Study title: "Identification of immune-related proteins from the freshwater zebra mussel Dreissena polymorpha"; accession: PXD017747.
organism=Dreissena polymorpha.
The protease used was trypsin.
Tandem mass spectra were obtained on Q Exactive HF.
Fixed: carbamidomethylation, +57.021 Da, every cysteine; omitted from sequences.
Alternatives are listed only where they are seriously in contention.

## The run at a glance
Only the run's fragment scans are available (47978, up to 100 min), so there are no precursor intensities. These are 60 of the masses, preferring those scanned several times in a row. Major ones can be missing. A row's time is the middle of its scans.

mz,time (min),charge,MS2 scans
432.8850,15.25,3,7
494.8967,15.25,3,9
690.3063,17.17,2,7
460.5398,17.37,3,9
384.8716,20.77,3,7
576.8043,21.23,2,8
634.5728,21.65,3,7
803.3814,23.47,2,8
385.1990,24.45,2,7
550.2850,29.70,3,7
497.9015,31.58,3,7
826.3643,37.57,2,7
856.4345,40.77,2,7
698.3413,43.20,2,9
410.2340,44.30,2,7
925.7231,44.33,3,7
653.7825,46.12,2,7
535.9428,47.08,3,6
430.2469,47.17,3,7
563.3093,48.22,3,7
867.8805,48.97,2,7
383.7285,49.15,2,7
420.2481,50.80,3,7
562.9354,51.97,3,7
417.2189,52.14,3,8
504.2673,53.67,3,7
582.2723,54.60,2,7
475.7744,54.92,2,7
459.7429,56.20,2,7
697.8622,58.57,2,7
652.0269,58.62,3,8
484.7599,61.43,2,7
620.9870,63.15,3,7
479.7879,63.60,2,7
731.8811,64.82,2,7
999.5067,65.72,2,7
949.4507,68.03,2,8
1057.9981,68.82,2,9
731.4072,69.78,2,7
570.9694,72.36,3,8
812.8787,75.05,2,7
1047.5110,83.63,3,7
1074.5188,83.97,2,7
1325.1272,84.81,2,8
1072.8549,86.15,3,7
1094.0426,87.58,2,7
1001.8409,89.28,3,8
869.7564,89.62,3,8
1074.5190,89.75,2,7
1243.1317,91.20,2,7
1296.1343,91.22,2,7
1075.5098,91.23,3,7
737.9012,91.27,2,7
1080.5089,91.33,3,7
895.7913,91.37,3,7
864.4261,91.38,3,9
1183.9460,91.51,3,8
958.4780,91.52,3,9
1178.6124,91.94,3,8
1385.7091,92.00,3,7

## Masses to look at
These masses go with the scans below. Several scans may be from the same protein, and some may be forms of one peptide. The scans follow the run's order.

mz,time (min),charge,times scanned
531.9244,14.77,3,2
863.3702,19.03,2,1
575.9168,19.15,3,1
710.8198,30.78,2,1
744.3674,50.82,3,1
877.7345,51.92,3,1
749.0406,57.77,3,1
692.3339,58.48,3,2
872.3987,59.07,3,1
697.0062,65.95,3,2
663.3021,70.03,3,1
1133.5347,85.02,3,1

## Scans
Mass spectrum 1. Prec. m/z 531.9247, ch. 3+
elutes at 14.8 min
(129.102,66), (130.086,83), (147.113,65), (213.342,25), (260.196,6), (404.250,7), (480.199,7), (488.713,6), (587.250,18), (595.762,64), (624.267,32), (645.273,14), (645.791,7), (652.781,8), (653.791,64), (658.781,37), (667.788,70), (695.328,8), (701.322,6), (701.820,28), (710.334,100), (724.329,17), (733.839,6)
Peaks accounted for: y(1)-H2O = 129.102, y(1)-NH3 = 130.086, y(1) = 147.113, y(2) = 260.196, y(4) = 404.250, b(7)-NH3^2 = 480.199, b(7)^2 = 488.713, b(9)-NH3^2 = 587.250, b(9)^2 = 595.762, b(10)^2 = 624.267, b(11)-H2O^2 = 658.781, b(11)^2 = 667.788, b(12)^2 = 724.329
Ranked matches: {"RQCTCNRVDGSLK": "90%"}

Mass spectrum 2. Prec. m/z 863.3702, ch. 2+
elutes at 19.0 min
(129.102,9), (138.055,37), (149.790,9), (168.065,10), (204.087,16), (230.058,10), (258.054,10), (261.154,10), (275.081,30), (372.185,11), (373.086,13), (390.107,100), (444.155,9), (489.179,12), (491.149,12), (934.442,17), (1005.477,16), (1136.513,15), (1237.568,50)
Peaks accounted for: y(1)-H2O = 129.102, b(2)-NH3 = 258.054, y(2) = 261.154, b(2) = 275.081, y(3)-NH3 = 372.185, b(3)-NH3 = 373.086, b(3) = 390.107, b(4) = 489.179, y(7) = 934.442, y(8) = 1005.477, y(9) = 1136.513, y(10) = 1237.568
Ranked matches: {"CNDVTMACKQEQNK": "99%"}

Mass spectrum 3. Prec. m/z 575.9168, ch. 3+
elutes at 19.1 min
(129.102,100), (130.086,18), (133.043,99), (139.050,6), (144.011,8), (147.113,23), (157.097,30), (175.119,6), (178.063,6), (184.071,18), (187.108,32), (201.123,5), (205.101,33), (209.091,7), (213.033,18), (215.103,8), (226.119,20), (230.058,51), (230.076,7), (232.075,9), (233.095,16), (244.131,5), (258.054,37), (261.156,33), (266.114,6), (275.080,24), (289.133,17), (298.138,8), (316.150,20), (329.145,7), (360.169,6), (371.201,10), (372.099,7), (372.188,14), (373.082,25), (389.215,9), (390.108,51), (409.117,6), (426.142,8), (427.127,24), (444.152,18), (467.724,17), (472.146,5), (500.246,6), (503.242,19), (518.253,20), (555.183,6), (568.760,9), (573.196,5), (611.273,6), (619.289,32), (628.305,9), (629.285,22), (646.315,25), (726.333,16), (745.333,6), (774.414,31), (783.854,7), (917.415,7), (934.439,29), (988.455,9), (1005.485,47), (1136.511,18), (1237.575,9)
The same neutral mass as scan 2, at another charge and at about the same time. Recurring here: scan 2's b(2), b(3), y(2), y(7), y(8), y(9) and y(10).
Peaks accounted for: y(1)-H2O = 129.102, y(1)-NH3 = 130.086, a(1) = 133.043, y(1) = 147.113, int(DV-CO) = 187.108, int(VT) = 201.123, int(TM-CO) = 205.101, int(DV) = 215.103, int(ND) = 230.076, int(AC) = 232.075, int(TM) = 233.095, y(2)-NH3 = 244.131, b(2)-NH3 = 258.054, y(2) = 261.156, b(2) = 275.080, int(CK) = 289.133, int(DVT-H2O) = 298.138, int(DVT) = 316.150, int(NDV) = 329.145, int(ACK) = 360.169, y(3)-H2O = 371.201, b(3)-H2O = 372.099, y(3)-NH3 = 372.188, b(3)-NH3 = 373.082, y(3) = 389.215, b(3) = 390.108, y(7)^2 = 467.724, b(4)-NH3 = 472.146, y(4)-H2O = 500.246, y(8)^2 = 503.242, y(4) = 518.253, y(9)^2 = 568.760, b(5)-NH3 = 573.196, y(10)^2 = 619.289, y(5)-H2O = 628.305, y(5)-NH3 = 629.285, y(5) = 646.315, y(12)^2 = 726.333, y(6) = 774.414, y(7)-NH3 = 917.415, y(7) = 934.439, y(8)-NH3 = 988.455, y(8) = 1005.485, y(9) = 1136.511, y(10) = 1237.575
Ranked matches: {"CNDVTMACKQEQNK": "99%"}

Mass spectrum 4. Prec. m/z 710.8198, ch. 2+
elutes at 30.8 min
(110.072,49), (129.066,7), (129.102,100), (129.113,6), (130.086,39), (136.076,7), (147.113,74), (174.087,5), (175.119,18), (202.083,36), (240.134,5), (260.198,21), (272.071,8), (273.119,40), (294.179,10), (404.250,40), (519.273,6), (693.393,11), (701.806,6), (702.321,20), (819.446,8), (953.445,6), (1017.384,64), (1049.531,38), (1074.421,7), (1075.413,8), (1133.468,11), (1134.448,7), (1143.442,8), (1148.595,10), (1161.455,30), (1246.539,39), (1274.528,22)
Relative to scan 1, this peptide measures about 173.13 Da lighter. Recurring here: that scan's y(1), y(2) and y(4).
Peaks accounted for: y(1)-H2O = 129.102, imm R = 129.113, y(1)-NH3 = 130.086, y(1) = 147.113, y(2) = 260.198, b(2) = 272.071, y(4) = 404.250, y(5) = 519.273, p-H2O^2 = 701.806, b(8) = 1017.384, b(9) = 1074.421, b(10)-H2O = 1143.442, b(10) = 1161.455, a(11) = 1246.539, b(11) = 1274.528
Ranked matches: {"(pyro)-QCTCNRVDGSLK": "99%"}
Apparently also in the isolation window: NSAVTEVQGMEKK (2+, m/z 710.86): b(2) = 202.083, b(3) = 273.119, y(7) = 819.446, y(9) = 1049.531, y(10) = 1148.595

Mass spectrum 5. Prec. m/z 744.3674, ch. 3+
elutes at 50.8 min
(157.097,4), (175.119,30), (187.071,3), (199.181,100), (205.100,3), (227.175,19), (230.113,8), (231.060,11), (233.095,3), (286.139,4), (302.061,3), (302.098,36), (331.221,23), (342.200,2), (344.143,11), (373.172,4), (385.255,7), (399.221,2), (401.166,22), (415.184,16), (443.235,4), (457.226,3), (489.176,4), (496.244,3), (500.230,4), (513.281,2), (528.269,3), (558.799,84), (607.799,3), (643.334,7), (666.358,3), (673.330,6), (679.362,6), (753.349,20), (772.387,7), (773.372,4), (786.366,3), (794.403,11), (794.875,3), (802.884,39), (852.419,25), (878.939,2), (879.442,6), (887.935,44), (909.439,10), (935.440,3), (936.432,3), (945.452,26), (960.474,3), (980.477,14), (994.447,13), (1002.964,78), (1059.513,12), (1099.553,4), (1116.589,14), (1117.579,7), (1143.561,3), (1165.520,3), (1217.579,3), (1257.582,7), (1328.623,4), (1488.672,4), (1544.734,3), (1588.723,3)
Peaks accounted for: y(1) = 175.119, int(DA) = 187.071, a(2) = 199.181, b(2) = 227.175, int(DD) = 231.060, int(DAV) = 286.139, int(DDA) = 302.098, y(2) = 331.221, b(3) = 342.200, int(IDD) = 344.143, int(DDAV) = 401.166, int(IDDA) = 415.184, y(3)-NH3 = 443.235, b(4) = 457.226, int(VCND) = 489.176, b(5) = 528.269, y(9)^2 = 558.799, y(10)-NH3^2 = 607.799, y(11)^2 = 673.330, y(5)-NH3 = 679.362, y(12)^2 = 753.349, y(13)^2 = 802.884, y(14)^2 = 852.419, y(15)-H2O^2 = 878.939, y(15)^2 = 887.935, y(16)-H2O^2 = 936.432, y(16)^2 = 945.452, y(17)-NH3^2 = 994.447, y(17)^2 = 1002.964, y(18)^2 = 1059.513, y(9)-NH3 = 1099.553, y(9) = 1116.589, y(11)-NH3 = 1328.623, y(12)-NH3 = 1488.672
Ranked matches: {"IIDDAVVCNDGYSLHVERR": "99%"}

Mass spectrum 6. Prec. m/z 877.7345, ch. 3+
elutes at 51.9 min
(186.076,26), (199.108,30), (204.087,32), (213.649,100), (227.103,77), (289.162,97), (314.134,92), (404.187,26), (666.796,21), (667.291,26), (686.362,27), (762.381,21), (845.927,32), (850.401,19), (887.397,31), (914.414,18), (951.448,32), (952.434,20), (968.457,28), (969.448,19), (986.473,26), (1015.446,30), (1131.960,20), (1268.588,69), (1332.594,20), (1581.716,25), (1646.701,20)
Peaks accounted for: y(3) = 289.162, int(PES) = 314.134, y(4) = 404.187, y(12)^2 = 666.796, b(15)-H2O^2 = 850.401, b(7) = 887.397, y(8) = 914.414, y(9)-CH4SO = 951.448, b(8)-H2O = 968.457, b(8)-NH3 = 969.448, b(8) = 986.473, y(9) = 1015.446, y(12)-CH4SO = 1268.588, y(12) = 1332.594, y(15)-CH4SO = 1581.716
Ranked matches: {"QEQNKCVVPESPGYTYM(ox)SLDGGR": "90%"}

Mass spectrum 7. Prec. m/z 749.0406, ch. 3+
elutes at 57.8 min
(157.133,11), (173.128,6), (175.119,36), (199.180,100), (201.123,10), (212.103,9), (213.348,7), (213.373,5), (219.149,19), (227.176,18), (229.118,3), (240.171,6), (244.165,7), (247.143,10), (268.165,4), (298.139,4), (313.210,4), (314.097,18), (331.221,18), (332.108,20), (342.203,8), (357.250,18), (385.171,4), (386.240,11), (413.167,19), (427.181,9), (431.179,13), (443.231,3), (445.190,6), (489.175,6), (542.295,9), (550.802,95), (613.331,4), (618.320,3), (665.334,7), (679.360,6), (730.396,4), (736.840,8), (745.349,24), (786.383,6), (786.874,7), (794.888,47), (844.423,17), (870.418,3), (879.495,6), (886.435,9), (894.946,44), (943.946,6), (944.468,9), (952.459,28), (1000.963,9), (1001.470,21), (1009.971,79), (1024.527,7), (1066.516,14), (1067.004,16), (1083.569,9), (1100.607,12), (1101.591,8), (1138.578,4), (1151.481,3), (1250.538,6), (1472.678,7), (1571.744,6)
Peaks accounted for: int(TV-CO) = 173.128, y(1) = 175.119, a(2) = 199.180, int(TV) = 201.123, b(2) = 227.176, int(ID) = 229.118, y(2)-H2O = 313.210, int(DDT-H2O) = 314.097, y(2) = 331.221, int(DDT) = 332.108, b(3) = 342.203, int(DDTV) = 431.179, int(VCND) = 489.175, y(9)^2 = 550.802, y(11)^2 = 665.334, y(5)-NH3 = 679.360, y(12)-NH3^2 = 736.840, y(12)^2 = 745.349, y(13)^2 = 794.888, y(14)^2 = 844.423, y(15)-NH3^2 = 886.435, y(15)^2 = 894.946, y(16)-NH3^2 = 943.946, y(16)^2 = 952.459, y(17)-H2O^2 = 1000.963, y(17)-H2O^2 13C = 1001.470, y(17)^2 = 1009.971, y(18)^2 = 1066.516, y(9)-NH3 = 1083.569, y(9) = 1100.607, y(12)-NH3 = 1472.678, y(13)-NH3 = 1571.744
Ranked matches: {"IIDDTVVCNDGFSLHVERR": "99%"}

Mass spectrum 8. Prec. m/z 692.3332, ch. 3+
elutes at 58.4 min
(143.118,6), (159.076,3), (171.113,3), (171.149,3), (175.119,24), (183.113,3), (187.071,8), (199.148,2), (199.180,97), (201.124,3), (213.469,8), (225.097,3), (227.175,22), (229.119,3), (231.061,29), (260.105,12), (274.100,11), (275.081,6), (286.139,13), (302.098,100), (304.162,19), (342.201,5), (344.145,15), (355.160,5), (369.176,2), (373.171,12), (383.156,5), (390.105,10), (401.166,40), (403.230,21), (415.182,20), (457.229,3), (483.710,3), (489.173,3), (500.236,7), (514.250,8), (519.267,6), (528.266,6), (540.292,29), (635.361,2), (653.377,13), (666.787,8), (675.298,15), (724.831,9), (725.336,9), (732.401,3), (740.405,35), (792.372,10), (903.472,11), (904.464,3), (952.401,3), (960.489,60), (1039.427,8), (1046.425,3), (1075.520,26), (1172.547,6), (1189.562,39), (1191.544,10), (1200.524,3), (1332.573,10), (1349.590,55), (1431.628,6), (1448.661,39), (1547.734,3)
Compared with scan 5, the neutral mass is about 156.10 Da lighter. Shared peaks include scan 5's b(2), b(3), b(4), b(5) and y(1). Shifted by that mass, divided by the ion's charge: that scan's y(9) to 960.489 (y(8) here), y(12)^2 to 675.298 (y(11)^2 here), y(13)^2 to 724.831 (y(12)^2 here).
Peaks accounted for: int(AV-CO) = 143.118, int(DA-CO) = 159.076, int(AV) = 171.113, y(1) = 175.119, int(SL-H2O) = 183.113, int(DA) = 187.071, a(2) = 199.180, int(SL) = 201.124, b(2) = 227.175, int(ID) = 229.119, int(DD) = 231.061, int(VC) = 260.105, int(CN) = 275.081, int(DAV) = 286.139, int(DDA) = 302.098, y(2) = 304.162, b(3) = 342.201, int(IDD) = 344.145, int(CND) = 390.105, int(DDAV) = 401.166, y(3) = 403.230, int(IDDA) = 415.182, b(4) = 457.229, int(VCND) = 489.173, b(5) = 528.266, y(4) = 540.292, y(5)-H2O = 635.361, y(5) = 653.377, y(11)-NH3^2 = 666.787, y(11)^2 = 675.298, y(12)^2 = 724.831, y(12)^2 13C = 725.336, y(6) = 740.405, y(7) = 903.472, y(8) = 960.489, y(9) = 1075.520, y(10) = 1189.562, y(11)-NH3 = 1332.573, y(11) = 1349.590, y(12)-NH3 = 1431.628, y(12) = 1448.661, y(13) = 1547.734
Ranked matches: {"IIDDAVVCNDGYSLHVER": "99%"}

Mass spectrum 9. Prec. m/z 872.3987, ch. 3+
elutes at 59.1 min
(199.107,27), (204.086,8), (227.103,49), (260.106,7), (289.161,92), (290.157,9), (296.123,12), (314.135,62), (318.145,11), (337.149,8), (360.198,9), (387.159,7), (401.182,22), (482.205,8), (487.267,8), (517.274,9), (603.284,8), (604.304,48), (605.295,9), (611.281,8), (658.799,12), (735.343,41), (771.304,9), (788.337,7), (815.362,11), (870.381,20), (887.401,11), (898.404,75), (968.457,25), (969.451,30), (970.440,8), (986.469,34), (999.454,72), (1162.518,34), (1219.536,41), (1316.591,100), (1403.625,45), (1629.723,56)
Against scan 6, the neutral mass is about 16.01 Da lighter. The peaks in common include scan 6's b(7), b(8) and y(3). Shifted by that mass, divided by the ion's charge: scan 6's y(8) to 898.404, y(9) to 999.454, y(12) to 1316.591, y(12)^2 to 658.799.
Peaks accounted for: int(PE-CO) = 199.107, int(PE) = 227.103, int(CV) = 260.106, y(3) = 289.161, int(PES-H2O) = 296.123, int(PES) = 314.135, int(PGY) = 318.145, y(4)-NH3 = 387.159, int(KCVV) = 487.267, y(5) = 517.274, y(6) = 604.304, b(5)-NH3 = 611.281, y(12)^2 = 658.799, y(7) = 735.343, b(6)-NH3 = 771.304, b(6) = 788.337, y(15)^2 = 815.362, b(7)-NH3 = 870.381, b(7) = 887.401, y(8) = 898.404, b(8)-H2O = 968.457, b(8)-NH3 = 969.451, b(8) = 986.469, y(9) = 999.454, y(10) = 1162.518, y(11) = 1219.536, y(12) = 1316.591, y(13) = 1403.625, y(15) = 1629.723
Ranked matches: {"QEQNKCVVPESPGYTYMSLDGGR": "99%"}

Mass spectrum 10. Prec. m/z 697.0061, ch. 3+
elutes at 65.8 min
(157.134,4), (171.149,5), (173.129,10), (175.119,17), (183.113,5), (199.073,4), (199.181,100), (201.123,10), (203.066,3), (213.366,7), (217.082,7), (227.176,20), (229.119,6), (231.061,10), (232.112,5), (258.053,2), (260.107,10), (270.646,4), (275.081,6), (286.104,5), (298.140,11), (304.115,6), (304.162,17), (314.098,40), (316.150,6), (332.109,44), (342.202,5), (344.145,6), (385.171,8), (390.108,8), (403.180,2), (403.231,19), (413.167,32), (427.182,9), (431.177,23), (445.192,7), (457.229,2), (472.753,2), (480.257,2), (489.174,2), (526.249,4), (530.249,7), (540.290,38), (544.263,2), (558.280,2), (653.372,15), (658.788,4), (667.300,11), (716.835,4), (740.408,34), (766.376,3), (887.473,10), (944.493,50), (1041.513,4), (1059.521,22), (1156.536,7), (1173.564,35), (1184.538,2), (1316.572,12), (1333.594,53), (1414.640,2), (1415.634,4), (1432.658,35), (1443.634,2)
Compared with scan 7, the neutral mass is about 156.10 Da lighter. The peaks in common include that scan's b(2), b(3) and y(1). Shifted by that mass, divided by the ion's charge: that scan's y(9) to 944.493 (y(8) here), y(9)^2 to 472.753 (y(8)^2 here), y(12)^2 to 667.300 (y(11)^2 here), y(13)^2 to 716.835 (y(12)^2 here), y(14)^2 to 766.376 (y(13)^2 here).
Peaks accounted for: int(TV-CO) = 173.129, y(1) = 175.119, int(TV-H2O) = 183.113, int(DT-H2O) = 199.073, a(2) = 199.181, int(TV) = 201.123, int(DD-CO) = 203.066, int(DT) = 217.082, b(2) = 227.176, int(ID) = 229.119, int(DD) = 231.061, int(VC-CO) = 232.112, int(VC) = 260.107, y(4)^2 = 270.646, int(CN) = 275.081, int(DTV-H2O) = 298.140, y(2) = 304.162, int(DDT-H2O) = 314.098, int(DTV) = 316.150, int(DDT) = 332.109, b(3) = 342.202, int(IDD) = 344.145, int(CND) = 390.108, y(3) = 403.231, int(DDTV) = 431.177, int(IDDT) = 445.192, b(4) = 457.229, y(8)^2 = 472.753, int(VCND) = 489.174, y(4) = 540.290, b(5) = 558.280, y(5) = 653.372, y(11)-NH3^2 = 658.788, y(11)^2 = 667.300, y(12)^2 = 716.835, y(6) = 740.408, y(13)^2 = 766.376, y(7) = 887.473, y(8) = 944.493, y(9)-H2O = 1041.513, y(9) = 1059.521, y(10)-NH3 = 1156.536, y(10) = 1173.564, y(11)-NH3 = 1316.572, y(11) = 1333.594, y(12)-H2O = 1414.640, y(12)-NH3 = 1415.634, y(12) = 1432.658
Ranked matches: {"IIDDTVVCNDGFSLHVER": "99%"}

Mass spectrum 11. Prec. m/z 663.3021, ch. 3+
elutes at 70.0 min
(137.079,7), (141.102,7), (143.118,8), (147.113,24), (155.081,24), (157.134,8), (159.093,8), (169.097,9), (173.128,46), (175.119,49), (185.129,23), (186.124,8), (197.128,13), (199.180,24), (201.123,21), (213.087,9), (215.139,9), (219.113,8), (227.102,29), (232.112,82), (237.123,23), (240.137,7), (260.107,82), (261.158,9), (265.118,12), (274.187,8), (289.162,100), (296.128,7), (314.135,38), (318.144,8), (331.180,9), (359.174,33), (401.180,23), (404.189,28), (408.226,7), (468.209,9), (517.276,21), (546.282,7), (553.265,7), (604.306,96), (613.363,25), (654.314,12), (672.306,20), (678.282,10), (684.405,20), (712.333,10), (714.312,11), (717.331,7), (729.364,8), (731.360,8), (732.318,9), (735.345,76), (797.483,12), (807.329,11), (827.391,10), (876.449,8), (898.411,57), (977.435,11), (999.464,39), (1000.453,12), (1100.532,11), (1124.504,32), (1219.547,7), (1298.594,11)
Against scan 9, the neutral mass is about 627.29 Da lighter. Shared peaks include scan 9's y(3), y(5), y(6), y(7), y(8), y(9) and y(11). Moved by the same mass: that scan's b(7) to 260.107 (b(2) here), b(8) to 359.174 (b(3) here).
Peaks accounted for: int(PG) = 155.081, int(SL-CO) = 173.128, y(1) = 175.119, int(VP) = 197.128, int(SL) = 201.123, int(PE) = 227.102, a(2) = 232.112, int(YT-CO) = 237.123, b(2) = 260.107, int(YT) = 265.118, y(3) = 289.162, int(PES) = 314.135, int(PGY) = 318.144, a(3) = 331.180, b(3) = 359.174, y(4) = 404.189, int(PESPG) = 468.209, y(5) = 517.276, y(6) = 604.306, b(6) = 672.306, y(7)-H2O = 717.331, y(7) = 735.345, y(8) = 898.411, y(9) = 999.464, y(11) = 1219.547, y(12)-H2O = 1298.594
Ranked matches: {"CVVPESPGYTYMSLDGGR": "99%"}

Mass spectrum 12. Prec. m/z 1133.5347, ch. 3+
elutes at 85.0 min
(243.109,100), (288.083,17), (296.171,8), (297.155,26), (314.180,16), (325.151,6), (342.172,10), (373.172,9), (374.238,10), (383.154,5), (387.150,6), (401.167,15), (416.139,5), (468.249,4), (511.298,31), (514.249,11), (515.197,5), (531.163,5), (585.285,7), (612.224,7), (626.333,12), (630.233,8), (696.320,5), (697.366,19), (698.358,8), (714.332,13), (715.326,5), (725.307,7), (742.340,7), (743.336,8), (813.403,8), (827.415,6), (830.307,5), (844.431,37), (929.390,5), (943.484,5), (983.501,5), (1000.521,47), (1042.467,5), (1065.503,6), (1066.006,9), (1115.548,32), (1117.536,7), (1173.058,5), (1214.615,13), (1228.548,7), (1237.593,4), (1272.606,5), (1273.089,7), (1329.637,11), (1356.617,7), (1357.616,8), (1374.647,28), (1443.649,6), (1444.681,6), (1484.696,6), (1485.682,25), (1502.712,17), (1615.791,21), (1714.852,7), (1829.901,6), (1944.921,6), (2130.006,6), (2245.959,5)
Peaks accounted for: b(3) = 243.109, int(N(deam)GD) = 288.083, a(4) = 314.180, b(4)-NH3 = 325.151, b(4) = 342.172, y(3) = 374.238, int(VN(deam)GD) = 387.150, int(N(deam)GDI) = 401.167, int(DGQD) = 416.139, y(4) = 511.298, b(7)-NH3 = 612.224, y(5) = 626.333, y(6) = 697.366, b(8)-NH3 = 725.307, b(8) = 742.340, y(13)-NH3^2 = 743.336, y(7)-NH3 = 827.415, y(7) = 844.431, y(8) = 943.484, y(9)-NH3 = 983.501, y(9) = 1000.521, y(19)^2 = 1065.503, y(19)^2 13C = 1066.006, y(10) = 1115.548, y(11) = 1214.615, y(22)-NH3^2 = 1228.548, y(23)^2 = 1272.606, y(12)-H2O = 1356.617, y(12)-NH3 = 1357.616, y(12) = 1374.647, y(13)-H2O = 1484.696, y(13)-NH3 = 1485.682, y(13) = 1502.712, y(14) = 1615.791, y(15) = 1714.852, y(16) = 1829.901, y(17) = 1944.921, y(19) = 2130.006
Ranked matches: {"GNAVN(deam)GDILAEVDGQDDVIQCVDGVFADHNLK": "98%"}

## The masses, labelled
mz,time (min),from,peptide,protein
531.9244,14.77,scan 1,RQCTCNRVDGSLK,EGF-like domain-containing protein (A0A9D4J7Z3)
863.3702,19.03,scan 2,CNDVTMACKQEQNK,EGF-like domain-containing protein (A0A9D4J7Z3)
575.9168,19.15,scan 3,CNDVTMACKQEQNK,EGF-like domain-containing protein (A0A9D4J7Z3)
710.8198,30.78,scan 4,(pyro)-QCTCNRVDGSLK,EGF-like domain-containing protein (A0A9D4J7Z3)
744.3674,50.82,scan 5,IIDDAVVCNDGYSLHVERR,EGF-like domain-containing protein (A0A9D4J7Z3)
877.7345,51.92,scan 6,QEQNKCVVPESPGYTYM(ox)SLDGGR,EGF-like domain-containing protein (A0A9D4J7Z3)
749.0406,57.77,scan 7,IIDDTVVCNDGFSLHVERR,a variant or close relative of EGF-like domain-containing protein (A0A9D4J7Z3)
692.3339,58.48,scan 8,IIDDAVVCNDGYSLHVER,EGF-like domain-containing protein (A0A9D4J7Z3)
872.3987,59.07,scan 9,QEQNKCVVPESPGYTYMSLDGGR,EGF-like domain-containing protein (A0A9D4J7Z3)
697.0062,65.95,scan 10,IIDDTVVCNDGFSLHVER,a variant or close relative of EGF-like domain-containing protein (A0A9D4J7Z3)
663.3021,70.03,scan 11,CVVPESPGYTYMSLDGGR,EGF-like domain-containing protein (A0A9D4J7Z3)
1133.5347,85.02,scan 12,GNAVN(deam)GDILAEVDGQDDVIQCVDGVFADHNLK,EGF-like domain-containing protein (A0A9D4J7Z3)

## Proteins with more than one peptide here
- Scans 1, 2, 3, 4, 5, 6, 7, 8, 9, 10, 11 and 12: 10 peptides of EGF-like domain-containing protein (DPMN_152491, A0A9D4J7Z3) or of its close relatives.